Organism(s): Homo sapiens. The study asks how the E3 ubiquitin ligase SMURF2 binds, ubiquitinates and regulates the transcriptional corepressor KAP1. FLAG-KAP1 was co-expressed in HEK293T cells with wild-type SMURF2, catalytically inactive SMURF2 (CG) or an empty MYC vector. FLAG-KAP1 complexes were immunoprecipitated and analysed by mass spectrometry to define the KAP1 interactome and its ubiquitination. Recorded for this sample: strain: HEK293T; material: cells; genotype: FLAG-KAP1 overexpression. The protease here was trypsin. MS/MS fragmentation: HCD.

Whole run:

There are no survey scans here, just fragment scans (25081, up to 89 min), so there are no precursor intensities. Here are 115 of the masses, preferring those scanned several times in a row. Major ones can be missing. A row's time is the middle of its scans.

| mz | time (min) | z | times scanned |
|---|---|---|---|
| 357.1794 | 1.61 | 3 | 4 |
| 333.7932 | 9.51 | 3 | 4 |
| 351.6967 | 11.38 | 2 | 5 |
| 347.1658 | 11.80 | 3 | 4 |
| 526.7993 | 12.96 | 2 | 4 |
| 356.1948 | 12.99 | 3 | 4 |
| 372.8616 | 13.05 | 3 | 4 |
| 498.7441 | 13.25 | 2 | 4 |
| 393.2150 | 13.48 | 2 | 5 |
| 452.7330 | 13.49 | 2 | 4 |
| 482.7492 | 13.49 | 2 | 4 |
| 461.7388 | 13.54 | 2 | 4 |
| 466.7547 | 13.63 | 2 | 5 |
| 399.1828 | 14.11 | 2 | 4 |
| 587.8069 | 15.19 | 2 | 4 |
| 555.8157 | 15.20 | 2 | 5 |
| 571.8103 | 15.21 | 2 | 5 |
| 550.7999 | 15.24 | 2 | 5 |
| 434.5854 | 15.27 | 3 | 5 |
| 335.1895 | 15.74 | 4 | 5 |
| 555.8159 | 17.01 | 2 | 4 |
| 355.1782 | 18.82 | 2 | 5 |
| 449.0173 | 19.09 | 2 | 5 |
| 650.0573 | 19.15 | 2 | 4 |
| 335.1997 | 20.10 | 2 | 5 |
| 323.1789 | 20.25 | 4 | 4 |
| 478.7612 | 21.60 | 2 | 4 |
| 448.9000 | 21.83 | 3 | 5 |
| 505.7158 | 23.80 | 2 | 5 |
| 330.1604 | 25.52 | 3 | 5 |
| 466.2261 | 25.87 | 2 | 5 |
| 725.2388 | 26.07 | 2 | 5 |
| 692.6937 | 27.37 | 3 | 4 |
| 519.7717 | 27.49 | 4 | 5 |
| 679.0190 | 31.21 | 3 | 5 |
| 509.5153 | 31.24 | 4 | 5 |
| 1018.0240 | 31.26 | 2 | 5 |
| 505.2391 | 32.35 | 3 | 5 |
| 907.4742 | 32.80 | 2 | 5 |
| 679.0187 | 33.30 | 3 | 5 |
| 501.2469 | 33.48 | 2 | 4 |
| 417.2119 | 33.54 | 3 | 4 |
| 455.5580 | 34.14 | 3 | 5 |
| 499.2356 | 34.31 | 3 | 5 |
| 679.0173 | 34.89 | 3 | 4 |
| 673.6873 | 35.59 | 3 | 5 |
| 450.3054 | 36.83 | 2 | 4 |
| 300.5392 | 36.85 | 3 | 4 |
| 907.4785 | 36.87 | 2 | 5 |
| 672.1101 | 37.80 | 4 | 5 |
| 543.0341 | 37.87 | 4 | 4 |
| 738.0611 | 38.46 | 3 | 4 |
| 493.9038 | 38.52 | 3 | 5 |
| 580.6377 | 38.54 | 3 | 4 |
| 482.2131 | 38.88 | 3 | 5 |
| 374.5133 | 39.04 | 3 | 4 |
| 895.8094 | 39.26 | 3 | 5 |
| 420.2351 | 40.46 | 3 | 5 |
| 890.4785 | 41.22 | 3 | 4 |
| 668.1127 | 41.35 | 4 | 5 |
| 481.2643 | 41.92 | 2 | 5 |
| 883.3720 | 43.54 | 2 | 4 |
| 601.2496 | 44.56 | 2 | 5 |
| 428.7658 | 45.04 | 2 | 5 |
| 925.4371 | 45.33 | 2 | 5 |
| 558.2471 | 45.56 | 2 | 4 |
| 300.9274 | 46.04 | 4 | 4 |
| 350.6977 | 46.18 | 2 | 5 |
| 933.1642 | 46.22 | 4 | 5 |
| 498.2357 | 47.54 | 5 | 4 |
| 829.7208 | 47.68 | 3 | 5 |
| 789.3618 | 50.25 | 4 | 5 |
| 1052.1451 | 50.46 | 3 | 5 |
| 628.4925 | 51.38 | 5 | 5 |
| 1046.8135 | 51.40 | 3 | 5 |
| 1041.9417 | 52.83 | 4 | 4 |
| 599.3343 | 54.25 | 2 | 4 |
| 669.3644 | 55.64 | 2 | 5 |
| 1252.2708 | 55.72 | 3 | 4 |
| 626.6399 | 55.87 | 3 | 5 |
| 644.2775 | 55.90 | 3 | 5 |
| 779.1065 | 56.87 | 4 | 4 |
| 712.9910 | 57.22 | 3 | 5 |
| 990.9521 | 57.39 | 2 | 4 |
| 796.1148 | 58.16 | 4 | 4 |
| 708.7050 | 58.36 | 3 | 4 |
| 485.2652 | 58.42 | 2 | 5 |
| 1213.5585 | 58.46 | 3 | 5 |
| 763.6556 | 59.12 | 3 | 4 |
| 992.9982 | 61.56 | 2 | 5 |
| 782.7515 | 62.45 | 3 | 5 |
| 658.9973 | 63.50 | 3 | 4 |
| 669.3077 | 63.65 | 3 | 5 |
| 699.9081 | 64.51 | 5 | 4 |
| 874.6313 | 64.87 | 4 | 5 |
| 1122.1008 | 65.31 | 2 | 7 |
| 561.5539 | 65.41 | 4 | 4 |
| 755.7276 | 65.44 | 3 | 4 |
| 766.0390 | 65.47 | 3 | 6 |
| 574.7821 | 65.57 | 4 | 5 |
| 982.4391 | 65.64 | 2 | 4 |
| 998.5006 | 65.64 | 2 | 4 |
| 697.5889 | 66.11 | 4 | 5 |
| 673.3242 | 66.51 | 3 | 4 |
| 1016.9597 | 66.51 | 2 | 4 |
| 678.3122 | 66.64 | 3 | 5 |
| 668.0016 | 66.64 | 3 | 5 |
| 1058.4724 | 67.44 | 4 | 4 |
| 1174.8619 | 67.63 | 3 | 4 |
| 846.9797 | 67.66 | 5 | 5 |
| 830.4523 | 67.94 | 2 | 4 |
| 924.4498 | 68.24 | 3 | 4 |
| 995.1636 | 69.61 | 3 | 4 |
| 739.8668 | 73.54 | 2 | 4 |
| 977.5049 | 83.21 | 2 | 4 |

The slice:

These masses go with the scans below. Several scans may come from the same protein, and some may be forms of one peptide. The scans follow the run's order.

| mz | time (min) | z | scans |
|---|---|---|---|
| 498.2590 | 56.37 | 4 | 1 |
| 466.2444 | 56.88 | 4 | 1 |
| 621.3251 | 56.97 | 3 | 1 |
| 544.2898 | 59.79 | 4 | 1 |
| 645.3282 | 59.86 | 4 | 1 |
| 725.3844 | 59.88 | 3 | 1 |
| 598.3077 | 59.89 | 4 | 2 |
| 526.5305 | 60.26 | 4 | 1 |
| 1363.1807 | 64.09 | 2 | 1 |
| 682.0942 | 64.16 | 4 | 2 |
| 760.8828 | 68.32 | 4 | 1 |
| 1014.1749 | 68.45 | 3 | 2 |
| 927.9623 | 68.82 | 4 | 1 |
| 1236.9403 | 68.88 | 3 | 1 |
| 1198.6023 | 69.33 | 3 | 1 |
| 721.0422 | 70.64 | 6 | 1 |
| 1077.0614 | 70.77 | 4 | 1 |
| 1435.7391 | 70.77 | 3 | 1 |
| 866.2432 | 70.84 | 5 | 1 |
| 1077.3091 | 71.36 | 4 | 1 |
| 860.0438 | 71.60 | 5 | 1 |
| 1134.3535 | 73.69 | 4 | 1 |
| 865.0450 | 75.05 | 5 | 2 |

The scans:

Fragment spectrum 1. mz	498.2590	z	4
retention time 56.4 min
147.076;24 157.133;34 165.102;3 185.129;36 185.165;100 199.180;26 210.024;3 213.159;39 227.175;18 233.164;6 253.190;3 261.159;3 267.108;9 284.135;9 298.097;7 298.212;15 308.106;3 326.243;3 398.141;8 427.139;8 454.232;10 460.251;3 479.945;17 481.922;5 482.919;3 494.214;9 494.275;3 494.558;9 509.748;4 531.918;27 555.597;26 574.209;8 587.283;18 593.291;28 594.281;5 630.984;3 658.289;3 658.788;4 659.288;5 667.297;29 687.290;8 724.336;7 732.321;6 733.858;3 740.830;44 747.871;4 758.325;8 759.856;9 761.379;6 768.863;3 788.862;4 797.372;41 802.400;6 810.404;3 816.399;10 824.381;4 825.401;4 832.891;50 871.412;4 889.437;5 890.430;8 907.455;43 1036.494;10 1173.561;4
Sequence: VLLALFC[Carbamidomethyl]HEPC[Carbamidomethyl]RPLHQ - confident
Fragment matches:
147.076 → y(1)+
157.133 → LA-CO internal
185.129 → LA internal
185.165 → a(2)+
199.180 → LL-CO internal
213.159 → b(2)+
227.175 → LL internal
233.164 → LF-CO internal
261.159 → LF internal
267.108 → y(2)-NH3+
284.135 → y(2)+
298.097 → C[Carbamidomethyl]H internal
298.212 → LLA internal
308.106 → FC[Carbamidomethyl] internal
326.243 → b(3)+
427.139 → C[Carbamidomethyl]HE internal
454.232 → y(7)++
494.275 → y(4)+
509.748 → y(8)-H2O++
531.918 → y(12)+++
555.597 → y(13)+++
574.209 → FC[Carbamidomethyl]HE internal
587.283 → y(9)++
593.291 → y(14)+++
630.984 → y(15)+++
658.289 → y(10)-H2O++
658.788 → y(10)-NH3++
659.288 → y(10)-NH3++ M+1
667.297 → y(10)++
732.321 → y(11)-NH3++
740.830 → y(11)++
788.862 → y(12)-NH3++
797.372 → y(12)++
810.404 → y(6)+
824.381 → y(13)-NH3++
832.891 → y(13)++
889.437 → y(14)++
890.430 → y(7)-NH3+
907.455 → y(7)+
1036.494 → y(8)+
1173.561 → y(9)+

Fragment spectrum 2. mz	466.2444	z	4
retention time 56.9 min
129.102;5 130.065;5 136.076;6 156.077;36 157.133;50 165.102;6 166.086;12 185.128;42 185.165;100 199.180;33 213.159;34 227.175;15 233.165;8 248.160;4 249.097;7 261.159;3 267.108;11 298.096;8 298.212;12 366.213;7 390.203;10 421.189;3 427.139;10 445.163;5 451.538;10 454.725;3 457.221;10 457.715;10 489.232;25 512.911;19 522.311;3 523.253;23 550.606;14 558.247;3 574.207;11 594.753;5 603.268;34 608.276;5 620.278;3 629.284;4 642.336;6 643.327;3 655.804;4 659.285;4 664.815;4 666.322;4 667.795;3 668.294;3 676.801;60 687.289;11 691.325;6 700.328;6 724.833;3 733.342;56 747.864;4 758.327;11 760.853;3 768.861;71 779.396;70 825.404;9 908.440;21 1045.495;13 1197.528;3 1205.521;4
Relative to scan 1, this peptide measures about 128.06 Da lighter. Recurring here: scan 1's b(2)+. Moved by the same mass, divided by the ion's charge: that scan's y(2)+ to 156.077 (y(1)+ here), y(4)+ to 366.213 (y(3)+ here), y(7)+ to 779.396 (y(6)+ here), y(7)++ to 390.203 (y(6)++ here), y(8)+ to 908.440 (y(7)+ here).
Sequence: VLLALFC[Carbamidomethyl]HEPC[Carbamidomethyl]RPLH - confident
Fragment matches:
156.077 → y(1)+
157.133 → LA-CO internal
185.128 → LA internal
185.165 → a(2)+
199.180 → LL-CO internal
213.159 → b(2)+
227.175 → LL internal
233.165 → LF-CO internal
249.097 → HE-H2O internal
261.159 → LF internal
267.108 → HE internal
298.096 → C[Carbamidomethyl]H internal
298.212 → LLA internal
366.213 → y(3)+
390.203 → y(6)++
421.189 → LFC[Carbamidomethyl] internal
427.139 → C[Carbamidomethyl]HE internal
445.163 → FC[Carbamidomethyl]H internal
451.538 → y(10)+++
454.725 → y(7)++
489.232 → y(11)+++
512.911 → y(12)+++
522.311 → y(4)+
523.253 → y(8)++
550.606 → y(13)+++
558.247 → LFC[Carbamidomethyl]H internal
574.207 → FC[Carbamidomethyl]HE internal
594.753 → y(9)-NH3++
603.268 → y(9)++
667.795 → y(10)-H2O++
668.294 → y(10)-NH3++
676.801 → y(10)++
724.833 → y(11)-NH3++
733.342 → y(11)++
768.861 → y(12)++
779.396 → y(6)+
825.404 → y(13)++
908.440 → y(7)+
1045.495 → y(8)+
1205.521 → y(9)+

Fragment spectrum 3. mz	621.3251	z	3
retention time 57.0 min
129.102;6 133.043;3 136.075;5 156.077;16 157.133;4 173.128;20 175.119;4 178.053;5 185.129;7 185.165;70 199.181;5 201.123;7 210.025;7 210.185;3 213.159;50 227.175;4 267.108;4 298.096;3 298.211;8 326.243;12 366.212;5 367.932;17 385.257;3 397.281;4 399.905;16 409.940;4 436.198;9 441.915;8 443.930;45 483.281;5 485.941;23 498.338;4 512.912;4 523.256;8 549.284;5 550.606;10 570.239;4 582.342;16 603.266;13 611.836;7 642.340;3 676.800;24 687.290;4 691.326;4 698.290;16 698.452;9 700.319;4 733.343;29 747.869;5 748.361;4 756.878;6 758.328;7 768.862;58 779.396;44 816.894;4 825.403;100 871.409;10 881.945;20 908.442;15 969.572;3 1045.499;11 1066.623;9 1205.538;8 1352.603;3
Same neutral mass as scan 2, at another charge and at about the same time. Shared peaks include that scan's y(9)+, y(9)++, y(10)++, y(11)++, y(12)++, y(12)+++, y(13)++ and y(13)+++.
Sequence: VLLALFC[Carbamidomethyl]HEPC[Carbamidomethyl]RPLH - confident
Fragment matches:
133.043 → immonium C(cam)
156.077 → y(1)+
157.133 → LA-CO internal
185.129 → LA internal
185.165 → a(2)+
199.181 → LL-CO internal
213.159 → b(2)+
227.175 → LL internal
267.108 → HE internal
298.096 → C[Carbamidomethyl]H internal
298.211 → LLA internal
326.243 → b(3)+
366.212 → y(3)+
397.281 → b(4)+
512.912 → y(12)+++
523.256 → y(8)++
550.606 → y(13)+++
603.266 → y(9)++
676.800 → y(10)++
733.343 → y(11)++
768.862 → y(12)++
779.396 → y(6)+
816.894 → y(13)-NH3++
825.403 → y(13)++
881.945 → y(14)++
908.442 → y(7)+
1045.499 → y(8)+
1205.538 → y(9)+
1352.603 → y(10)+

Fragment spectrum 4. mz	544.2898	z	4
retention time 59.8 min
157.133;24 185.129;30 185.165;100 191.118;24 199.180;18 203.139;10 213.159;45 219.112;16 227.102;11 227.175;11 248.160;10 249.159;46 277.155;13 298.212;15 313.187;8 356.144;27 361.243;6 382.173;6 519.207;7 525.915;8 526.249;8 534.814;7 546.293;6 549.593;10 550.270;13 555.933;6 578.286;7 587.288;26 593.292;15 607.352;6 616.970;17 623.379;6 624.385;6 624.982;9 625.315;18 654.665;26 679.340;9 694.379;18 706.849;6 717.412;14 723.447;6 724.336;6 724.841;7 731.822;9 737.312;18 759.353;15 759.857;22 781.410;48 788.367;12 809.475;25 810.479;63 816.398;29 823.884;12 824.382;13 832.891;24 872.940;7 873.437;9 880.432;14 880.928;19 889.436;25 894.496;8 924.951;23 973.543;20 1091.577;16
Compared with scan 1, the neutral mass is about 184.12 Da heavier. The peaks in common include that scan's b(2)+. Moved by the same mass, divided by the ion's charge: that scan's y(7)+ to 1091.577 (y(9)+ here), y(7)++ to 546.293 (y(9)++ here), y(9)++ to 679.340 (y(11)++ here), y(10)++ to 759.353 (y(12)++ here), y(11)++ to 832.891 (y(13)++ here).
Sequence: VLLALFC[Carbamidomethyl]HEPC[Carbamidomethyl]RPLHQLA - probable
Fragment matches:
185.129 → y(2)-H2O+
185.165 → a(2)+
203.139 → y(2)+
213.159 → b(2)+
298.212 → LLA internal
313.187 → y(3)-H2O+
546.293 → y(9)++
593.292 → y(14)+++
616.970 → y(15)+++
654.665 → y(16)+++
679.340 → y(11)++
759.353 → y(12)++
759.857 → y(12)++ M+1
823.884 → y(13)-H2O++
824.382 → y(13)-NH3++
832.891 → y(13)++
880.432 → y(14)-H2O++
880.928 → y(14)-NH3++
889.436 → y(14)++
924.951 → y(15)++
1091.577 → y(9)+

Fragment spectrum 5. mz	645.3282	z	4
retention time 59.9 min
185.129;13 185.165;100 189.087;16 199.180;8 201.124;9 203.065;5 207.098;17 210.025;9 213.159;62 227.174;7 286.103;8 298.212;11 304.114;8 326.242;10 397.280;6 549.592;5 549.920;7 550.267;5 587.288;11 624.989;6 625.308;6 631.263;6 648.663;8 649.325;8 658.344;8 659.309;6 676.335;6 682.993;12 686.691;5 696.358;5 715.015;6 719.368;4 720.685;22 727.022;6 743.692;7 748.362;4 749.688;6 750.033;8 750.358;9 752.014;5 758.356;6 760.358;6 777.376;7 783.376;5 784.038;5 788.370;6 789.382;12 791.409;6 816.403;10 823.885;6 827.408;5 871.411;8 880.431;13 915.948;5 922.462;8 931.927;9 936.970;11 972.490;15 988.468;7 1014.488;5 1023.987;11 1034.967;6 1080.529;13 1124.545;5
Against scan 4, this peptide measures about 404.15 Da heavier. Shared peaks include that scan's b(2)+. Moved by the same mass, divided by the ion's charge: scan 4's y(9)++ to 748.362 (y(13)++ here), y(13)++ to 1034.967 (y(17)++ here), y(16)+++ to 789.382 (y(20)+++ here).
Sequence: VLLALFC[Carbamidomethyl]HEPC[Carbamidomethyl]RPLHQLATDST - probable
Fragment matches:
185.165 → a(2)+
189.087 → y(2)-H2O+
207.098 → y(2)+
213.159 → b(2)+
298.212 → LLA internal
304.114 → y(3)-H2O+
326.242 → b(3)+
397.280 → b(4)+
719.368 → b(18)+++
748.362 → y(13)++
789.382 → y(20)+++
791.409 → b(20)+++
922.462 → b(15)++
1034.967 → y(17)++

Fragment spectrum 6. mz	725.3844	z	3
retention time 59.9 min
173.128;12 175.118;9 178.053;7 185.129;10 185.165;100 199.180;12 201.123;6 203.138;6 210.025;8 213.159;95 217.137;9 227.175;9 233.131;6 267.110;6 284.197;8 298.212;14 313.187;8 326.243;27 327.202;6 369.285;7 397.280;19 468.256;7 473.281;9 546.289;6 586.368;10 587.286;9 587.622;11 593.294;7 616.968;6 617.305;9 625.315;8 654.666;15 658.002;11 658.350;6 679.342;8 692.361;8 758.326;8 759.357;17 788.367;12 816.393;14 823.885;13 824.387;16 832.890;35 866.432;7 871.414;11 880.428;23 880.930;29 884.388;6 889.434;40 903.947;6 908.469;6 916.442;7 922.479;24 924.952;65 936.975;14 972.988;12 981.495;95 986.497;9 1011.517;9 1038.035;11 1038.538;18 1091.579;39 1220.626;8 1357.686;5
Same neutral mass as scan 4, in a different charge state and at about the same time. Shared peaks include scan 4's y(9)++, y(11)++, y(12)++, y(13)++, y(14)++, y(15)++, y(15)+++ and y(16)+++.
Sequence: VLLALFC[Carbamidomethyl]HEPC[Carbamidomethyl]RPLHQLA - confident
Fragment matches:
185.129 → y(2)-H2O+
185.165 → a(2)+
199.180 → LL-CO internal
203.138 → y(2)+
213.159 → b(2)+
227.175 → LL internal
267.110 → HE internal
298.212 → LLA internal
313.187 → y(3)-H2O+
326.243 → b(3)+
369.285 → a(4)+
397.280 → b(4)+
468.256 → y(4)+
546.289 → y(9)++
616.968 → y(15)+++
617.305 → y(15)+++ M+1
654.666 → y(16)+++
679.342 → y(11)++
692.361 → y(17)+++
759.357 → y(12)++
823.885 → y(13)-H2O++
824.387 → y(13)-H2O++ M+1
832.890 → y(13)++
880.428 → y(14)-H2O++
880.930 → y(14)-H2O++ M+1
889.434 → y(14)++
916.442 → y(15)-NH3++
922.479 → b(15)++
924.952 → y(15)++
972.988 → y(16)-NH3++
981.495 → y(16)++
986.497 → b(16)++
1038.035 → y(17)++
1038.538 → y(17)++ M+1
1091.579 → y(9)+
1220.626 → y(10)+
1357.686 → y(11)+

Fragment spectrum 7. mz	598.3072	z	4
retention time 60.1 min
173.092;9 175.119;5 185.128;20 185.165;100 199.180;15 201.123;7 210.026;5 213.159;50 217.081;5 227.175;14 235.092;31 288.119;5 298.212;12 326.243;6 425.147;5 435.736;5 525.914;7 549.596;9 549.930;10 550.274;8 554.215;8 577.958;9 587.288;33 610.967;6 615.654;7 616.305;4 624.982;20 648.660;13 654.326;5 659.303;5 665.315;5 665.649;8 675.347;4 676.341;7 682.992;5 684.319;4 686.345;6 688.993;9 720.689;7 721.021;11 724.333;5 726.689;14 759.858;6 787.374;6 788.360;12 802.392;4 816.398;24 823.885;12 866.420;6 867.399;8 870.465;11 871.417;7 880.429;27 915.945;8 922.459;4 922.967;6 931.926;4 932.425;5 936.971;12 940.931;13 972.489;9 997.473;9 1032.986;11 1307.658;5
Against scan 5, the neutral mass is about 188.08 Da lighter. Shared peaks include scan 5's b(2)+, b(3)+ and b(15)++. Moved by the same mass, divided by the ion's charge: scan 5's y(13)++ to 654.326 (y(11)++ here), y(17)++ to 940.931 (y(15)++ here), y(20)+++ to 726.689 (y(18)+++ here).
Sequence: VLLALFC[Carbamidomethyl]HEPC[Carbamidomethyl]RPLHQLATD - confident
Fragment matches:
173.092 → AT internal
185.128 → LA internal
185.165 → a(2)+
199.180 → LL-CO internal
213.159 → b(2)+
217.081 → y(2)-H2O+
227.175 → LL internal
235.092 → y(2)+
288.119 → y(3)-H2O+
298.212 → LLA internal
326.243 → b(3)+
654.326 → y(11)++
665.315 → y(16)+++
665.649 → y(16)+++ M+1
684.319 → y(6)+
688.993 → y(17)+++
726.689 → y(18)+++
787.374 → y(13)++
867.399 → y(14)++
922.459 → b(15)++
922.967 → b(15)++ M+1
931.926 → y(15)-H2O++
932.425 → y(15)-NH3++
940.931 → y(15)++
997.473 → y(16)++
1032.986 → y(17)++
1307.658 → y(11)+

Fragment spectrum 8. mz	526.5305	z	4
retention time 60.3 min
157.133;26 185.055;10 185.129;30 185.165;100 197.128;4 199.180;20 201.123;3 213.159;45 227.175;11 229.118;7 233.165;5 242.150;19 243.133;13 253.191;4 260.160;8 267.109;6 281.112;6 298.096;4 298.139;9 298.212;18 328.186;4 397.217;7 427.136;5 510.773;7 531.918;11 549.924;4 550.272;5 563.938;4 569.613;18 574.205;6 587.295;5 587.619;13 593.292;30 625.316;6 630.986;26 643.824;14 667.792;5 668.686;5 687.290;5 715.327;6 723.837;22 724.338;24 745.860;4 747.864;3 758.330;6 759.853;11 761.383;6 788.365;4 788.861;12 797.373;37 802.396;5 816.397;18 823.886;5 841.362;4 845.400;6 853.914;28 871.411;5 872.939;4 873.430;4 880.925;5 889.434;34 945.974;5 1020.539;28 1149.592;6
Against scan 4, the neutral mass is about 71.04 Da lighter. Shared peaks include that scan's b(2)+. Moved by the same mass, divided by the ion's charge: scan 4's y(9)+ to 1020.539 (y(8)+ here), y(9)++ to 510.773 (y(8)++ here), y(11)++ to 643.824 (y(10)++ here), y(12)++ to 723.837 (y(11)++ here), y(13)++ to 797.373 (y(12)++ here).
Sequence: VLLALFC[Carbamidomethyl]HEPC[Carbamidomethyl]RPLHQL - confident
Fragment matches:
157.133 → LA-CO internal
185.129 → LA internal
185.165 → a(2)+
199.180 → LL-CO internal
213.159 → b(2)+
227.175 → LL internal
242.150 → y(2)-H2O+
243.133 → y(2)-NH3+
260.160 → y(2)+
267.109 → HE internal
298.096 → C[Carbamidomethyl]H internal
298.212 → LLA internal
397.217 → y(3)+
427.136 → C[Carbamidomethyl]HE internal
510.773 → y(8)++
531.918 → y(12)+++
569.613 → y(13)+++
574.205 → FC[Carbamidomethyl]HE internal
593.292 → y(14)+++
630.986 → y(15)+++
643.824 → y(10)++
668.686 → y(16)+++
715.327 → y(11)-NH3++
723.837 → y(11)++
724.338 → y(11)++ M+1
761.383 → PC[Carbamidomethyl]RPLH internal
788.365 → y(12)-H2O++
788.861 → y(12)-NH3++
797.373 → y(12)++
845.400 → y(13)-NH3++
853.914 → y(13)++
880.925 → y(14)-NH3++
889.434 → y(14)++
945.974 → y(15)++
1020.539 → y(8)+

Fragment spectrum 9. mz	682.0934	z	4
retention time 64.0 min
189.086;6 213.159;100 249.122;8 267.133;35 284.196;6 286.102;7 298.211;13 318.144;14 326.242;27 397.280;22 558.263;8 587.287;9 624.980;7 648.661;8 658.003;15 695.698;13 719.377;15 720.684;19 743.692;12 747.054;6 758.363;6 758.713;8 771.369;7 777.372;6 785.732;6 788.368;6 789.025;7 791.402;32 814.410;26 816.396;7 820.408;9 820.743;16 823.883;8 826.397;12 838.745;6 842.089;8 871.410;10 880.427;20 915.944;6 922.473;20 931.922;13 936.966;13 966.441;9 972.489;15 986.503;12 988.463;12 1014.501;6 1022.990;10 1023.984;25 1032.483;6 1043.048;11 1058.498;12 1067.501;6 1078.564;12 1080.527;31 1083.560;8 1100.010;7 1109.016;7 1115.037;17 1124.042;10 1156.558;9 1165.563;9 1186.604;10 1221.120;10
Compared with scan 5, the neutral mass is about 147.06 Da heavier. The peaks in common include scan 5's b(2)+, b(3)+, b(4)+, b(15)++, b(18)+++ and b(20)+++.
Sequence: VLLALFC[Carbamidomethyl]HEPC[Carbamidomethyl]RPLHQLATDSTF - probable
Fragment matches:
189.086 → ST internal
213.159 → b(2)+
249.122 → y(2)-H2O+
267.133 → y(2)+
298.211 → LLA internal
326.242 → b(3)+
397.280 → b(4)+
658.003 → b(16)+++
695.698 → b(17)+++
719.377 → b(18)+++
791.402 → b(20)+++
820.408 → b(21)+++
820.743 → b(21)+++ M+1
922.473 → b(15)++
986.503 → b(16)++
1043.048 → b(17)++
1078.564 → b(18)++
1083.560 → b(9)+
1186.604 → b(20)++
1221.120 → b(21)-H2O++

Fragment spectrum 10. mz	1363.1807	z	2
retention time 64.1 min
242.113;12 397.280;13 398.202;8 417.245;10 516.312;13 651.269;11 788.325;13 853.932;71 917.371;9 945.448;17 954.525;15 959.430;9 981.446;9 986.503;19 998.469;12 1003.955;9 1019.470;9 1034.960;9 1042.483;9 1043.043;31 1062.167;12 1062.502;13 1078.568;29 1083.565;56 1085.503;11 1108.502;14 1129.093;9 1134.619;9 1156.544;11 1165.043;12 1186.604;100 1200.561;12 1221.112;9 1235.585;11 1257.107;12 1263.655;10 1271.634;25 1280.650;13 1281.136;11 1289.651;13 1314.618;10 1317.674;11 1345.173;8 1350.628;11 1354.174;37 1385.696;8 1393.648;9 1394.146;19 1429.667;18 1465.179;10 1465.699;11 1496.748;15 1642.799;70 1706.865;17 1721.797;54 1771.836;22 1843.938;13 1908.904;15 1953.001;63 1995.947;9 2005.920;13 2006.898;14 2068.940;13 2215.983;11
The same neutral mass as scan 9, in a different charge state and at about the same time. Shared peaks include that scan's b(4)+, b(9)+, b(16)++, b(17)++, b(18)++ and b(20)++.
Sequence: VLLALFC[Carbamidomethyl]HEPC[Carbamidomethyl]RPLHQLATDSTF - confident
Fragment matches:
397.280 → b(4)+
853.932 → b(14)++
954.525 → b(8)+
986.503 → b(16)++
1019.470 → y(9)+
1034.960 → y(17)++
1043.043 → b(17)++
1078.568 → b(18)++
1083.565 → b(9)+
1108.502 → y(18)++
1129.093 → b(19)++
1156.544 → y(19)-NH3++
1165.043 → y(19)++
1186.604 → b(20)++
1200.561 → y(20)++
1221.112 → b(21)-H2O++
1257.107 → y(21)++
1271.634 → b(22)-H2O++
1280.650 → b(22)++
1354.174 → prec-H2O++
1385.696 → y(12)+
1496.748 → b(12)+
1642.799 → y(14)+
1706.865 → b(14)+
1771.836 → y(15)+
1843.938 → b(15)+
1908.904 → y(16)+
2068.940 → y(17)+
2215.983 → y(18)+

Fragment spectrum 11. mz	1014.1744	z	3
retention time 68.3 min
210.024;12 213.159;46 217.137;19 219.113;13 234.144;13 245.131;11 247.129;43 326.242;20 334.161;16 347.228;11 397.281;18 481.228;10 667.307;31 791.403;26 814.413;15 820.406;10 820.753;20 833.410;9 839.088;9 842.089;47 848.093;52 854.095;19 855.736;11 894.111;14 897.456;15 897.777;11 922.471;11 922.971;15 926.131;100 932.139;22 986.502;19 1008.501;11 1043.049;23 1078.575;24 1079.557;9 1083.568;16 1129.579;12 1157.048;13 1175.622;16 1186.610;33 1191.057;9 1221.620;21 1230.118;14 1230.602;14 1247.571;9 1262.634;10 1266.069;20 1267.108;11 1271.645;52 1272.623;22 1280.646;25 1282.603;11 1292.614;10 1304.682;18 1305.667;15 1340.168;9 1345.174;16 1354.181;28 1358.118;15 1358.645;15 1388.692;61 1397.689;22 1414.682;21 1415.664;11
Relative to scan 10, this peptide measures about 315.15 Da heavier. The peaks in common include scan 10's b(4)+, b(9)+, b(16)++, b(17)++, b(18)++, b(20)++ and b(22)++. Moved by the same mass, divided by the ion's charge: scan 10's y(18)++ to 1266.069 (y(21)++ here), y(20)++ to 1358.118 (y(23)++ here), y(21)++ to 1414.682 (y(24)++ here).
Sequence: VLLALFC[Carbamidomethyl]HEPC[Carbamidomethyl]RPLHQLATDSTFSLD - confident
Fragment matches:
213.159 → b(2)+
247.129 → y(2)+
326.242 → b(3)+
334.161 → y(3)+
397.281 → b(4)+
481.228 → y(4)+
922.471 → b(15)++
922.971 → b(15)++ M+1
986.502 → b(16)++
1008.501 → prec-NH3+++
1043.049 → b(17)++
1078.575 → b(18)++
1083.568 → b(9)+
1186.610 → b(20)++
1221.620 → b(21)-NH3++
1230.118 → b(21)++
1266.069 → y(21)++
1271.645 → b(22)-H2O++
1280.646 → b(22)++
1345.174 → b(23)-H2O++
1354.181 → b(23)++
1358.118 → y(23)++
1388.692 → b(24)-H2O++
1397.689 → b(24)++
1414.682 → y(24)++

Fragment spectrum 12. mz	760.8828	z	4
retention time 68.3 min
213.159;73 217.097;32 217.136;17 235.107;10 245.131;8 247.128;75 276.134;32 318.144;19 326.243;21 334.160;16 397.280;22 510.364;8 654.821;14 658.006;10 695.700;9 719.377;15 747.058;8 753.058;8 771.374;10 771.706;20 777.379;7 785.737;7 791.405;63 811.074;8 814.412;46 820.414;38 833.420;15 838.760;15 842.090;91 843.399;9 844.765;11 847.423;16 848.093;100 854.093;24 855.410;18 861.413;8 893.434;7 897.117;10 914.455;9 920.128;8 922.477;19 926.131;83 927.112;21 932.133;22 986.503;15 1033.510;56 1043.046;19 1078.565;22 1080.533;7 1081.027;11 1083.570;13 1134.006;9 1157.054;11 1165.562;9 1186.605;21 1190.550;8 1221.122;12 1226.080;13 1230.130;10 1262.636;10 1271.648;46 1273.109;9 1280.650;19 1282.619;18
The same neutral mass as scan 11, in a different charge state and at about the same time. Shared peaks include scan 11's b(16)++, b(17)++, b(18)++, b(20)++, b(21)++, b(22)++, y(2)+ and y(3)+.
Sequence: VLLALFC[Carbamidomethyl]HEPC[Carbamidomethyl]RPLHQLATDSTFSLD - confident
Fragment matches:
213.159 → b(2)+
217.097 → FS-H2O internal
235.107 → FS internal
247.128 → y(2)+
326.243 → b(3)+
334.160 → y(3)+
397.280 → b(4)+
510.364 → b(5)+
658.006 → b(16)+++
695.700 → b(17)+++
719.377 → b(18)+++
753.058 → b(19)+++
791.405 → b(20)+++
820.414 → b(21)+++
854.093 → b(22)+++
922.477 → b(15)++
932.133 → b(24)+++
986.503 → b(16)++
1043.046 → b(17)++
1078.565 → b(18)++
1083.570 → b(9)+
1186.605 → b(20)++
1221.122 → b(21)-H2O++
1230.130 → b(21)++
1271.648 → b(22)-H2O++
1280.650 → b(22)++

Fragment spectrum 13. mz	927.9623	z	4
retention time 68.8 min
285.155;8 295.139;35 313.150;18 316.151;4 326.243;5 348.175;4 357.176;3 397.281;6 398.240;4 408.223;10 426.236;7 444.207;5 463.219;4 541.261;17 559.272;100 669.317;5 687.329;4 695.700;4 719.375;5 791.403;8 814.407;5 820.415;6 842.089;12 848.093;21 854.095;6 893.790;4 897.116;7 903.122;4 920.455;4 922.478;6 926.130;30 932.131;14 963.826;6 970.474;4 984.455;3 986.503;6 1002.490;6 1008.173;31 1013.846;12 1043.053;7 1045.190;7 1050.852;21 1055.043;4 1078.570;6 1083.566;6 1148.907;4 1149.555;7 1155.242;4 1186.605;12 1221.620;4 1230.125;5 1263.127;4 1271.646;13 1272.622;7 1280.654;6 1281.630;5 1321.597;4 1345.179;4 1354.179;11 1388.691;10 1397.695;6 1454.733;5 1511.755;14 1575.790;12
Relative to scan 12, the neutral mass is about 668.32 Da heavier. Shared peaks include that scan's b(18)+++, b(20)++, b(20)+++, b(21)++, b(21)+++, b(22)++, b(22)+++ and b(24)+++. Moved by the same mass: scan 12's y(3)+ to 1002.490 (y(10)+ here).
Sequence: VLLALFC[Carbamidomethyl]HEPC[Carbamidomethyl]RPLHQLATDSTFSLDQPGGTLD - probable
Fragment matches:
313.150 → PGGT internal
316.151 → SLD internal
326.243 → b(3)+
348.175 → y(3)+
357.176 → LDQ internal
397.281 → b(4)+
426.236 → PGGTL internal
444.207 → y(5)-H2O+
463.219 → FSLD internal
541.261 → y(6)-H2O+
559.272 → y(6)+
669.317 → y(7)-H2O+
687.329 → y(7)+
695.700 → b(17)+++
719.375 → b(18)+++
791.403 → b(20)+++
820.415 → b(21)+++
854.095 → b(22)+++
903.122 → b(23)+++
922.478 → b(15)++
932.131 → b(24)+++
984.455 → y(10)-H2O+
986.503 → b(16)++
1002.490 → y(10)+
1008.173 → b(26)+++
1043.053 → b(17)++
1050.852 → b(27)+++
1078.570 → b(18)++
1083.566 → b(9)+
1149.555 → y(11)+
1186.605 → b(20)++
1221.620 → b(21)-NH3++
1230.125 → b(21)++
1271.646 → b(22)-H2O++
1280.654 → b(22)++
1345.179 → b(23)-H2O++
1354.179 → b(23)++
1388.691 → b(24)-H2O++
1397.695 → b(24)++
1511.755 → b(26)++
1575.790 → b(27)++

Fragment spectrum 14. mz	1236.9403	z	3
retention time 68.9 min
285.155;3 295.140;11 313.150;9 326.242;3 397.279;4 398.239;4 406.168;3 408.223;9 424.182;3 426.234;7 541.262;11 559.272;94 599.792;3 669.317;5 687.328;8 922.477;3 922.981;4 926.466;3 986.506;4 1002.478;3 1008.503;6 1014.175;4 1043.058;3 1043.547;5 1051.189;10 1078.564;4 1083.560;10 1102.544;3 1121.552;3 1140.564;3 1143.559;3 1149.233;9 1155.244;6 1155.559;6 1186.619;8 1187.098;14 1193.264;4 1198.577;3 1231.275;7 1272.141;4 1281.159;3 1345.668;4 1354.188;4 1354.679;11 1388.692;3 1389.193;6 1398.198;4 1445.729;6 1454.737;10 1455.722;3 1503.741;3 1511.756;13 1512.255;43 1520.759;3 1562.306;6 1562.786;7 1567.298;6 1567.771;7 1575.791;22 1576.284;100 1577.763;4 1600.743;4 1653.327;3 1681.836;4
Same neutral mass as scan 13, in a different charge state and at about the same time. Recurring here: that scan's b(18)++, b(20)++, b(23)++, b(26)++, b(27)++, y(6)+, y(7)+ and y(10)+.
Sequence: VLLALFC[Carbamidomethyl]HEPC[Carbamidomethyl]RPLHQLATDSTFSLDQPGGTLD - probable
Fragment matches:
313.150 → PGGT internal
326.242 → b(3)+
397.279 → b(4)+
426.234 → PGGTL internal
541.262 → y(6)-H2O+
559.272 → y(6)+
669.317 → y(7)-H2O+
687.328 → y(7)+
922.477 → b(15)++
922.981 → b(15)++ M+1
986.506 → b(16)++
1002.478 → y(10)+
1043.058 → b(17)++
1078.564 → b(18)++
1083.560 → b(9)+
1186.619 → b(20)++
1231.275 → prec-NH3+++
1272.141 → b(22)-NH3++
1345.668 → b(23)-NH3++
1354.188 → b(23)++
1354.679 → b(23)++ M+1
1388.692 → b(24)-H2O++
1389.193 → b(24)-NH3++
1445.729 → b(25)-NH3++
1511.756 → b(26)++
1512.255 → b(26)++ M+1
1575.791 → b(27)++

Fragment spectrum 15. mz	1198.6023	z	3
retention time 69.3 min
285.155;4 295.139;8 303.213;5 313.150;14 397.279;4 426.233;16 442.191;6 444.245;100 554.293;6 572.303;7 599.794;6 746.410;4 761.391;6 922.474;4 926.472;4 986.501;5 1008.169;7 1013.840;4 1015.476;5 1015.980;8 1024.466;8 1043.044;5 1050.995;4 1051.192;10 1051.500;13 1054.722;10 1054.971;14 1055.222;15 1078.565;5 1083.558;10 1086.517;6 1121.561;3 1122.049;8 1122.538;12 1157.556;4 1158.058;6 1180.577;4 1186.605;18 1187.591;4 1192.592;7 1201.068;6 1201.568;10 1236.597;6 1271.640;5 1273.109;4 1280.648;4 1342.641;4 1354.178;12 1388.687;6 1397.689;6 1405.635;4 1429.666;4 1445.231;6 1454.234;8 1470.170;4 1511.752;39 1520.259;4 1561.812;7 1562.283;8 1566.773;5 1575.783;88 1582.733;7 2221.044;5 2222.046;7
Relative to scan 14, the neutral mass is about 115.01 Da lighter. Recurring here: scan 14's b(15)++, b(16)++, b(17)++, b(18)++, b(20)++, b(23)++, b(26)++ and b(27)++. Shifted by that mass: that scan's y(7)+ to 572.303 (y(6)+ here).
Sequence: VLLALFC[Carbamidomethyl]HEPC[Carbamidomethyl]RPLHQLATDSTFSLDQPGGTL - probable
Fragment matches:
313.150 → PGGT internal
397.279 → b(4)+
426.233 → y(5)-H2O+
444.245 → y(5)+
554.293 → y(6)-H2O+
572.303 → y(6)+
761.391 → PC[Carbamidomethyl]RPLH internal
922.474 → b(15)++
986.501 → b(16)++
1043.044 → b(17)++
1078.565 → b(18)++
1083.558 → b(9)+
1186.605 → b(20)++
1192.592 → prec-H2O+++
1271.640 → b(22)-H2O++
1280.648 → b(22)++
1354.178 → b(23)++
1388.687 → b(24)-H2O++
1397.689 → b(24)++
1445.231 → b(25)-H2O++
1454.234 → b(25)++
1511.752 → b(26)++
1566.773 → b(27)-H2O++
1575.783 → b(27)++

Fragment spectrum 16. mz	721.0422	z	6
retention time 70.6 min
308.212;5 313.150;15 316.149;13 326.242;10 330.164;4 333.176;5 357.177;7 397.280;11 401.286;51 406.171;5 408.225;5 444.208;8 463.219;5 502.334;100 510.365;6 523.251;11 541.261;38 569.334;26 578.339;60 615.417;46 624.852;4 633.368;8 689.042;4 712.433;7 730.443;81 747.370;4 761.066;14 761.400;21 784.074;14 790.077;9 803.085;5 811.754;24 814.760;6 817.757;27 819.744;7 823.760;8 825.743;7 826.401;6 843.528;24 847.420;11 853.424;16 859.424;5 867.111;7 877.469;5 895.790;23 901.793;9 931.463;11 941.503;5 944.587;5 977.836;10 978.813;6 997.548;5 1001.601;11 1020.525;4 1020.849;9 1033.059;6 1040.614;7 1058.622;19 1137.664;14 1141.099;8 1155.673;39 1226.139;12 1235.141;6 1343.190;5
Sequence: VLLALFC[Carbamidomethyl]H[Oxidation]EPC[Carbamidomethyl]RPLHQLATDSTFSLDQPGGTLDLTLIR - unlikely; else VLLALFC[Carbamidomethyl]HEPC[Carbamidomethyl]RPLH[Oxidation]QLATDSTFSLDQPGGTLDLTLIR - unlikely; else VLLALFC[Carbamidomethyl]HEP[Oxidation]C[Carbamidomethyl]RPLHQLATDSTFSLDQPGGTLDLTLIR - unlikely
Localization is not certain.
Fragment matches (first sequence):
308.212 → y(5)++
313.150 → PGGT internal
316.149 → SLD internal
326.242 → b(3)+
330.164 → TLD internal
357.177 → LDQ internal
397.280 → b(4)+
401.286 → y(3)+
444.208 → SLDQ internal
463.219 → FSLD internal
502.334 → y(4)+
510.365 → b(5)+
541.261 → PGGTLD internal
569.334 → y(11)-H2O++
578.339 → y(11)++
615.417 → y(5)+
633.368 → y(12)-H2O++
712.433 → y(6)-H2O+
730.443 → y(6)+
825.743 → b(21)+++
843.528 → y(7)+
853.424 → b(14)-NH3++
859.424 → b(22)+++
867.111 → y(24)+++
1001.601 → y(9)+
1040.614 → y(10)-H2O+
1058.622 → y(10)+
1137.664 → y(11)-H2O+
1155.673 → y(11)+

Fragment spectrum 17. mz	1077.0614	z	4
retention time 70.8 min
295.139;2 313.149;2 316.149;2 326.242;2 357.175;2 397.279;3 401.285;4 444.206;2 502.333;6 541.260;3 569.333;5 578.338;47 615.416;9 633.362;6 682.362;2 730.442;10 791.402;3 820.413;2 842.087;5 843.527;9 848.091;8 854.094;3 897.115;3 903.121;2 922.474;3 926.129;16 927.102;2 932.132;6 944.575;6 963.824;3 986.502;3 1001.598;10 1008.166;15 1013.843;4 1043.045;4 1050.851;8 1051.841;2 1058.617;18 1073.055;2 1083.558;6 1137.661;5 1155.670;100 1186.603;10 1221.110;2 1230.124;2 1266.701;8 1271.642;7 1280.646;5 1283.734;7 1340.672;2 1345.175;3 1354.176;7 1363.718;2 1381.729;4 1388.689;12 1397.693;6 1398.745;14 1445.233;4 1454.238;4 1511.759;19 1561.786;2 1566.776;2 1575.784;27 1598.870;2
Compared with scan 13, this peptide measures about 596.40 Da heavier. The peaks in common include scan 13's b(23)++, b(23)+++, b(24)++, b(24)+++, b(26)++, b(26)+++, b(27)++ and b(27)+++. Moved by the same mass: that scan's y(3)+ to 944.575 (y(8)+ here), y(6)+ to 1155.670 (y(11)+ here), y(7)+ to 1283.734 (y(12)+ here), y(10)+ to 1598.870 (y(15)+ here).
Sequence: VLLALFC[Carbamidomethyl]HEPC[Carbamidomethyl]RPLHQLATDSTFSLDQPGGTLDLTLIR - confident
Fragment matches:
313.149 → PGGT internal
316.149 → SLD internal
326.242 → b(3)+
357.175 → LDQ internal
397.279 → b(4)+
401.285 → y(3)+
444.206 → SLDQ internal
502.333 → y(4)+
541.260 → PGGTLD internal
569.333 → y(11)-H2O++
578.338 → y(11)++
615.416 → y(5)+
633.362 → y(12)-H2O++
730.442 → y(6)+
791.402 → b(20)+++
820.413 → b(21)+++
843.527 → y(7)+
854.094 → b(22)+++
903.121 → b(23)+++
922.474 → b(15)++
932.132 → b(24)+++
944.575 → y(8)+
986.502 → b(16)++
1001.598 → y(9)+
1008.166 → b(26)+++
1043.045 → b(17)++
1050.851 → b(27)+++
1058.617 → y(10)+
1083.558 → b(9)+
1137.661 → y(11)-H2O+
1155.670 → y(11)+
1186.603 → b(20)++
1221.110 → b(21)-H2O++
1230.124 → b(21)++
1266.701 → y(12)-NH3+
1271.642 → b(22)-H2O++
1280.646 → b(22)++
1283.734 → y(12)+
1345.175 → b(23)-H2O++
1354.176 → b(23)++
1381.729 → y(13)-NH3+
1388.689 → b(24)-H2O++
1397.693 → b(24)++
1398.745 → y(13)+
1445.233 → b(25)-H2O++
1454.238 → b(25)++
1511.759 → b(26)++
1566.776 → b(27)-H2O++
1575.784 → b(27)++
1598.870 → y(15)+

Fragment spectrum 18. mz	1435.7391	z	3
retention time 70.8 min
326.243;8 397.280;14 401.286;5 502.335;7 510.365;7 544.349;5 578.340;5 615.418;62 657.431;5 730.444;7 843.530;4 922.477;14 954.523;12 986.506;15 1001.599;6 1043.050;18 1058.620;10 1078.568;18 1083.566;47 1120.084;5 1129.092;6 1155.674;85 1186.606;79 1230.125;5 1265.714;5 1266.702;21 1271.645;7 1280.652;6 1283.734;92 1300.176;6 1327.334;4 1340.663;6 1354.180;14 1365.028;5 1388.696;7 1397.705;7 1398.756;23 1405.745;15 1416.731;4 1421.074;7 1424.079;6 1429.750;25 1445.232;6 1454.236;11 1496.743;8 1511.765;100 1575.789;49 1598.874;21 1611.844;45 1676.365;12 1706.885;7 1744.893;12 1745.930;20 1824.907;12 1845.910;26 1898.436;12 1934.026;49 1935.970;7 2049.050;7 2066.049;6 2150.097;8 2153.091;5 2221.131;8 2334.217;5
The same neutral mass as scan 17, at another charge and at about the same time. Recurring here: scan 17's y(7)+, y(9)+, y(10)+, y(11)+, y(11)++, y(12)+, y(13)+ and y(15)+.
Sequence: VLLALFC[Carbamidomethyl]HEPC[Carbamidomethyl]RPLHQLATDSTFSLDQPGGTLDLTLIR - confident
Fragment matches:
326.243 → b(3)+
397.280 → b(4)+
401.286 → y(3)+
502.335 → y(4)+
510.365 → b(5)+
578.340 → y(11)++
615.418 → y(5)+
657.431 → b(6)+
730.444 → y(6)+
843.530 → y(7)+
922.477 → b(15)++
954.523 → b(8)+
986.506 → b(16)++
1001.599 → y(9)+
1043.050 → b(17)++
1058.620 → y(10)+
1078.568 → b(18)++
1083.566 → b(9)+
1120.084 → b(19)-H2O++
1129.092 → b(19)++
1155.674 → y(11)+
1186.606 → b(20)++
1230.125 → b(21)++
1265.714 → y(12)-H2O+
1266.702 → y(12)-NH3+
1271.645 → b(22)-H2O++
1280.652 → b(22)++
1283.734 → y(12)+
1300.176 → y(24)++
1327.334 → y(35)+++
1340.663 → b(11)+
1354.180 → b(23)++
1365.028 → y(36)+++
1388.696 → b(24)-H2O++
1397.705 → b(24)++
1398.756 → y(13)+
1429.750 → prec-H2O+++
1445.232 → b(25)-H2O++
1454.236 → b(25)++
1496.743 → b(12)+
1511.765 → b(26)++
1575.789 → b(27)++
1598.874 → y(15)+
1611.844 → y(29)++
1676.365 → y(30)++
1706.885 → b(14)+
1744.893 → y(31)++
1745.930 → y(16)+
1824.907 → y(32)++
1845.910 → b(33)++
1898.436 → y(33)++
1934.026 → y(18)+
2049.050 → y(19)+
2066.049 → b(37)++
2150.097 → y(20)+
2221.131 → y(21)+
2334.217 → y(22)+

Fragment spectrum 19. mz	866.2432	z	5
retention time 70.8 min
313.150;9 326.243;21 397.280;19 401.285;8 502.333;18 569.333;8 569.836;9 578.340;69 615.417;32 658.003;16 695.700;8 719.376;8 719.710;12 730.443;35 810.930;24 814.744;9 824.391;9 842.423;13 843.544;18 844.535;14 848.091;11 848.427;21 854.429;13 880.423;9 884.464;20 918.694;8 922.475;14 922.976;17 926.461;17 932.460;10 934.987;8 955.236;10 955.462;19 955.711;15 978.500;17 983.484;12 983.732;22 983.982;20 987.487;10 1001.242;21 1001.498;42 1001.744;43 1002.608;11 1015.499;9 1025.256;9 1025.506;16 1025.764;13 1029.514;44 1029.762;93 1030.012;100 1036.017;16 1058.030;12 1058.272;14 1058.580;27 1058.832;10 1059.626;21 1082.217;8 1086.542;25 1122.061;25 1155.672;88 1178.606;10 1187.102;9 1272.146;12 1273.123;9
Against scan 17, the neutral mass is about 21.96 Da heavier. The peaks in common include scan 17's b(4)+, b(15)++, y(3)+, y(4)+, y(5)+, y(6)+, y(11)+ and y(11)++. Moved by the same mass, divided by the ion's charge: scan 17's b(26)+++ to 1015.499.
Sequence: VLLALFC[Carbamidomethyl]HEPC[Carbamidomethyl]RPLHQLATDSTFSLDQPGGTLDLTLIR + a sodium ion in place of a proton (+21.982 Da) (site open) - probable
Fragment matches:
313.150 → PGGT internal
326.243 → b(3)+
397.280 → b(4)+
401.285 → y(3)+
502.333 → y(4)+
569.333 → y(11)-H2O++
569.836 → y(11)-H2O++ M+1
578.340 → y(11)++
615.417 → y(5)+
658.003 → b(16)+++
695.700 → b(17)+++
719.376 → b(18)+++
719.710 → b(18)+++ M+1
730.443 → y(6)+
810.930 → y(15)++
884.464 → y(16)++
922.475 → b(15)++
922.976 → b(15)++ M+1
934.987 → y(17)++
978.500 → y(18)++
1015.499 → b(26)+++
1036.017 → y(19)++
1082.217 → y(29)+++
1086.542 → y(20)++
1122.061 → y(21)++
1155.672 → y(11)+
1178.606 → y(22)++

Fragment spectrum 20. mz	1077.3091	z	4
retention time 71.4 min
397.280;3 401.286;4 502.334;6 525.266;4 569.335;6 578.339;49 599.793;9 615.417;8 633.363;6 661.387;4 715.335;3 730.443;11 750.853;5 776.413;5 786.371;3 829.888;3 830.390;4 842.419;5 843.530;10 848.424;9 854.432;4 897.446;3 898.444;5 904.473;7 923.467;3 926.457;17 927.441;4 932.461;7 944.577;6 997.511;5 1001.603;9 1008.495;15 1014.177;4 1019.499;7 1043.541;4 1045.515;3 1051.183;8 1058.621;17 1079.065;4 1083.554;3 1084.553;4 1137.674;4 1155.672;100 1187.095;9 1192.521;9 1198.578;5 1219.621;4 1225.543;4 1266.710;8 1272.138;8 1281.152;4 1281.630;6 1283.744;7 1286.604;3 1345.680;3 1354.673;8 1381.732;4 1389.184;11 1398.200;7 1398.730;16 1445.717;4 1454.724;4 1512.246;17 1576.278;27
Against scan 17, the neutral mass is about 0.99 Da heavier. The peaks in common include that scan's y(6)+, y(7)+, y(8)+, y(9)+, y(10)+, y(11)+, y(11)++ and y(12)+. Shifted by that mass, divided by the ion's charge: scan 17's b(17)++ to 1043.541, b(20)++ to 1187.095, b(22)++ to 1281.152, b(22)+++ to 854.432, b(23)++ to 1354.673.
Sequence: VLLALFC[Carbamidomethyl]HEPC[Carbamidomethyl]RPLHQ[Deamidated]LATDSTFSLDQPGGTLDLTLIR - likely; else VLLALFC[Carbamidomethyl]HEPC[Carbamidomethyl]R[Deamidated]PLHQLATDSTFSLDQPGGTLDLTLIR - unlikely
Localization is not certain.
Fragment matches (first sequence):
397.280 → b(4)+
401.286 → y(3)+
502.334 → y(4)+
569.335 → y(11)-H2O++
578.339 → y(11)++
615.417 → y(5)+
633.363 → y(12)-H2O++
730.443 → y(6)+
843.530 → y(7)+
854.432 → b(22)+++
932.461 → b(24)+++
944.577 → y(8)+
1001.603 → y(9)+
1008.495 → b(26)+++
1043.541 → b(17)++
1051.183 → b(27)+++
1058.621 → y(10)+
1079.065 → b(18)++
1083.554 → b(9)+
1084.553 → b(9)+ M+1
1137.674 → y(11)-H2O+
1155.672 → y(11)+
1187.095 → b(20)++
1266.710 → y(12)-NH3+
1272.138 → b(22)-H2O++
1281.152 → b(22)++
1283.744 → y(12)+
1345.680 → b(23)-H2O++
1354.673 → b(23)++
1381.732 → y(13)-NH3+
1389.184 → b(24)-H2O++
1398.200 → b(24)++
1445.717 → b(25)-H2O++
1454.724 → b(25)++
1512.246 → b(26)++
1576.278 → b(27)++

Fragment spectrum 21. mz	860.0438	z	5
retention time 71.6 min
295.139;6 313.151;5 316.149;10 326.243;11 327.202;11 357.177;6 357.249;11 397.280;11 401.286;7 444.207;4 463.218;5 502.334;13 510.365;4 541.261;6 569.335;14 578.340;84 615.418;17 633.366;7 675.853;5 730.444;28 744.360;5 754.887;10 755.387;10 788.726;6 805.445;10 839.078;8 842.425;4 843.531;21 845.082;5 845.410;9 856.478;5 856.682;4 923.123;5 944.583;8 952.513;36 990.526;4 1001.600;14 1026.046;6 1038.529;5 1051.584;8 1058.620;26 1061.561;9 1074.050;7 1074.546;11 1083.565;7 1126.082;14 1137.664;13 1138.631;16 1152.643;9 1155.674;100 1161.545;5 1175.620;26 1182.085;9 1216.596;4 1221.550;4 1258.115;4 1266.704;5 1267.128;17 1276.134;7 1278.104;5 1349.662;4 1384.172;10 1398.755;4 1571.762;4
Compared with scan 18, this peptide measures about 9.01 Da lighter. Shared peaks include that scan's y(5)+, y(6)+, y(7)+, y(9)+, y(10)+, y(11)+, y(11)++ and y(13)+. Moved by the same mass, divided by the ion's charge: that scan's b(17)++ to 1038.529, b(18)++ to 1074.050, b(20)++ to 1182.085, b(22)++ to 1276.134, b(23)++ to 1349.662.
Sequence: VLLALFC[Trioxidation]HEPC[Carbamidomethyl]RPLHQLATDSTFSLDQPGGTLDLTLIR - likely
Fragment matches:
313.151 → PGGT internal
316.149 → SLD internal
326.243 → b(3)+
357.177 → LDQ internal
397.280 → b(4)+
401.286 → y(3)+
444.207 → SLDQ internal
463.218 → FSLD internal
502.334 → y(4)+
510.365 → b(5)+
541.261 → PGGTLD internal
569.335 → y(11)-H2O++
578.340 → y(11)++
615.418 → y(5)+
633.366 → y(12)-H2O++
730.444 → y(6)+
744.360 → b(12)++
843.531 → y(7)+
944.583 → y(8)+
1001.600 → y(9)+
1038.529 → b(17)++
1058.620 → y(10)+
1074.050 → b(18)++
1074.546 → b(18)++ M+1
1137.664 → y(11)-H2O+
1155.674 → y(11)+
1182.085 → b(20)++
1216.596 → b(21)-H2O++
1266.704 → y(12)-NH3+
1267.128 → b(22)-H2O++
1276.134 → b(22)++
1349.662 → b(23)++
1384.172 → b(24)-H2O++
1398.755 → y(13)+

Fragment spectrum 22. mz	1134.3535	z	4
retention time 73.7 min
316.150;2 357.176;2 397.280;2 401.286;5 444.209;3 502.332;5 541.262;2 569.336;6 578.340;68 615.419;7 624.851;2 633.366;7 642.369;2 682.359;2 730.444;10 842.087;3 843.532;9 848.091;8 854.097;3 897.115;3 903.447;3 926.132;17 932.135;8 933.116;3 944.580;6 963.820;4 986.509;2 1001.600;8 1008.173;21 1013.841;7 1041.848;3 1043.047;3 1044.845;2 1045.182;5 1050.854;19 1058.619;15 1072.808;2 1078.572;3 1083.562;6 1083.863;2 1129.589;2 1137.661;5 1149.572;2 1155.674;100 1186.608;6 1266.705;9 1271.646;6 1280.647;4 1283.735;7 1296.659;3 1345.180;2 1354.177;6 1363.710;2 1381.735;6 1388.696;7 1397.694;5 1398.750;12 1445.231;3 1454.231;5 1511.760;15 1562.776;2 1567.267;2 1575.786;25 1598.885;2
Sequence: VLLALFC[Carbamidomethyl]HEPC[Carbamidomethyl]RPLHQLATDSTFSLDQPGGTLDLTLIRAR isolated at M+2 - probable
Fragment matches:
316.150 → SLD internal
357.176 → LDQ internal
397.280 → b(4)+
444.209 → SLDQ internal
541.262 → PGGTLD internal
854.097 → b(22)+++
932.135 → b(24)+++
986.509 → b(16)++
1008.173 → b(26)+++
1043.047 → b(17)++
1050.854 → b(27)+++
1078.572 → b(18)++
1083.562 → b(9)+
1129.589 → prec-NH3++++
1186.608 → b(20)++
1271.646 → b(22)-H2O++
1280.647 → b(22)++
1345.180 → b(23)-H2O++
1354.177 → b(23)++
1388.696 → b(24)-H2O++
1397.694 → b(24)++
1445.231 → b(25)-H2O++
1454.231 → b(25)++
1511.760 → b(26)++
1567.267 → b(27)-NH3++
1575.786 → b(27)++

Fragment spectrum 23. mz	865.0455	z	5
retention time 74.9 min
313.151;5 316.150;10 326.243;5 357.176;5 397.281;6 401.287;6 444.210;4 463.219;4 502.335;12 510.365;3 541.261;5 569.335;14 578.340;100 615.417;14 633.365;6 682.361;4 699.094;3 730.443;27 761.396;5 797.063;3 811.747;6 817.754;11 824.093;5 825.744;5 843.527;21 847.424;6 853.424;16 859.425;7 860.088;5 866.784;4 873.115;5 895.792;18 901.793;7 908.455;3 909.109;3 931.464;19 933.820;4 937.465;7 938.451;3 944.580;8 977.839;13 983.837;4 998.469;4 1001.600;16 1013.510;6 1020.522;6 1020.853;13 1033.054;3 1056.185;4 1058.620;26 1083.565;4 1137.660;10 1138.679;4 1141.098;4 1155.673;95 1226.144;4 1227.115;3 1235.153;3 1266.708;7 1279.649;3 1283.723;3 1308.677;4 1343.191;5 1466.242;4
Sequence: VLLALFC[Carbamidomethyl]HEPC[Carbamidomethyl]RPLH[Oxidation]QLATDSTFSLDQPGGTLDLTLIR - unlikely; else VLLALFC[Carbamidomethyl]HEP[Oxidation]C[Carbamidomethyl]RPLHQLATDSTFSLDQPGGTLDLTLIR - unlikely; else VLLALFC[Carbamidomethyl]HEPC[Carbamidomethyl]RP[Oxidation]LHQLATDSTFSLDQPGGTLDLTLIR - unlikely
Localization is not certain.
Fragment matches (first sequence):
313.151 → PGGT internal
316.150 → SLD internal
326.243 → b(3)+
357.176 → LDQ internal
397.281 → b(4)+
401.287 → y(3)+
444.210 → SLDQ internal
463.219 → FSLD internal
502.335 → y(4)+
510.365 → b(5)+
541.261 → PGGTLD internal
569.335 → y(11)-H2O++
578.340 → y(11)++
615.417 → y(5)+
633.365 → y(12)-H2O++
730.443 → y(6)+
825.744 → b(21)+++
843.527 → y(7)+
859.425 → b(22)+++
908.455 → b(23)+++
937.465 → b(24)+++
944.580 → y(8)+
1001.600 → y(9)+
1013.510 → b(26)+++
1056.185 → b(27)+++
1058.620 → y(10)+
1083.565 → b(9)+
1137.660 → y(11)-H2O+
1155.673 → y(11)+
1266.708 → y(12)-NH3+
1283.723 → y(12)+

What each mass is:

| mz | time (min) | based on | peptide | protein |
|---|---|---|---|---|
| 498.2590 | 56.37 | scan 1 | VLLALFC[Carbamidomethyl]HEPC[Carbamidomethyl]RPLHQ | TRIM28 |
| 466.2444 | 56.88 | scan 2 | VLLALFC[Carbamidomethyl]HEPC[Carbamidomethyl]RPLH | TRIM28 |
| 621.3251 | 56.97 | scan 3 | VLLALFC[Carbamidomethyl]HEPC[Carbamidomethyl]RPLH | TRIM28 |
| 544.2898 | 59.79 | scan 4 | VLLALFC[Carbamidomethyl]HEPC[Carbamidomethyl]RPLHQLA | TRIM28 |
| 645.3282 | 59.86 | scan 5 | VLLALFC[Carbamidomethyl]HEPC[Carbamidomethyl]RPLHQLATDST | TRIM28 |
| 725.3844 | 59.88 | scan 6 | VLLALFC[Carbamidomethyl]HEPC[Carbamidomethyl]RPLHQLA | TRIM28 |
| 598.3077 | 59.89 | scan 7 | VLLALFC[Carbamidomethyl]HEPC[Carbamidomethyl]RPLHQLATD | TRIM28 |
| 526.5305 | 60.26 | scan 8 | VLLALFC[Carbamidomethyl]HEPC[Carbamidomethyl]RPLHQL | TRIM28 |
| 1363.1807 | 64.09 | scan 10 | VLLALFC[Carbamidomethyl]HEPC[Carbamidomethyl]RPLHQLATDSTF | TRIM28 |
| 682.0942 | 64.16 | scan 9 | VLLALFC[Carbamidomethyl]HEPC[Carbamidomethyl]RPLHQLATDSTF | TRIM28 |
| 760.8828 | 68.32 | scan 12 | VLLALFC[Carbamidomethyl]HEPC[Carbamidomethyl]RPLHQLATDSTFSLD | TRIM28 |
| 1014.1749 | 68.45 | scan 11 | VLLALFC[Carbamidomethyl]HEPC[Carbamidomethyl]RPLHQLATDSTFSLD | TRIM28 |
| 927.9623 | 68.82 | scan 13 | VLLALFC[Carbamidomethyl]HEPC[Carbamidomethyl]RPLHQLATDSTFSLDQPGGTLD | TRIM28 |
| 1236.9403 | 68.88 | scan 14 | VLLALFC[Carbamidomethyl]HEPC[Carbamidomethyl]RPLHQLATDSTFSLDQPGGTLD | TRIM28 |
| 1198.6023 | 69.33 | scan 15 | VLLALFC[Carbamidomethyl]HEPC[Carbamidomethyl]RPLHQLATDSTFSLDQPGGTL | TRIM28 |
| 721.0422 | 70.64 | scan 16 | VLLALFC[Carbamidomethyl]H[Oxidation]EPC[Carbamidomethyl]RPLHQLATDSTFSLDQPGGTLDLTLIR (only a guess) | TRIM28, if the peptide is right |
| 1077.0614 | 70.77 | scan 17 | VLLALFC[Carbamidomethyl]HEPC[Carbamidomethyl]RPLHQLATDSTFSLDQPGGTLDLTLIR | TRIM28 |
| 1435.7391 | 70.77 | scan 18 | VLLALFC[Carbamidomethyl]HEPC[Carbamidomethyl]RPLHQLATDSTFSLDQPGGTLDLTLIR | TRIM28 |
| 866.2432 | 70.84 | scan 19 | VLLALFC[Carbamidomethyl]HEPC[Carbamidomethyl]RPLHQLATDSTFSLDQPGGTLDLTLIR and a sodium ion in place of a proton (+21.982 Da), position not fixed by the fragments | TRIM28 |
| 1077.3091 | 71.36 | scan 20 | VLLALFC[Carbamidomethyl]HEPC[Carbamidomethyl]RPLHQ[Deamidated]LATDSTFSLDQPGGTLDLTLIR (uncertain) | TRIM28, if the peptide is right |
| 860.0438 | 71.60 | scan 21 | VLLALFC[Trioxidation]HEPC[Carbamidomethyl]RPLHQLATDSTFSLDQPGGTLDLTLIR (uncertain) | TRIM28, if the peptide is right |
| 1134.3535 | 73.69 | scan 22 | VLLALFC[Carbamidomethyl]HEPC[Carbamidomethyl]RPLHQLATDSTFSLDQPGGTLDLTLIRAR isolated at M+2 | TRIM28 |
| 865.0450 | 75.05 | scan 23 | VLLALFC[Carbamidomethyl]HEPC[Carbamidomethyl]RPLH[Oxidation]QLATDSTFSLDQPGGTLDLTLIR (only a guess) | TRIM28, if the peptide is right |

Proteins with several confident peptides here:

- Scans 1, 2, 3, 4, 5, 6, 7, 8, 9, 10, 11, 12, 13, 14, 15, 17, 18, 19 and 22: 12 peptides of Transcription intermediary factor 1-beta (TRIM28, Q13263). These scans cover residues 707-746 of its 835 residues. Scans 16, 20, 21 and 23 may belong here too.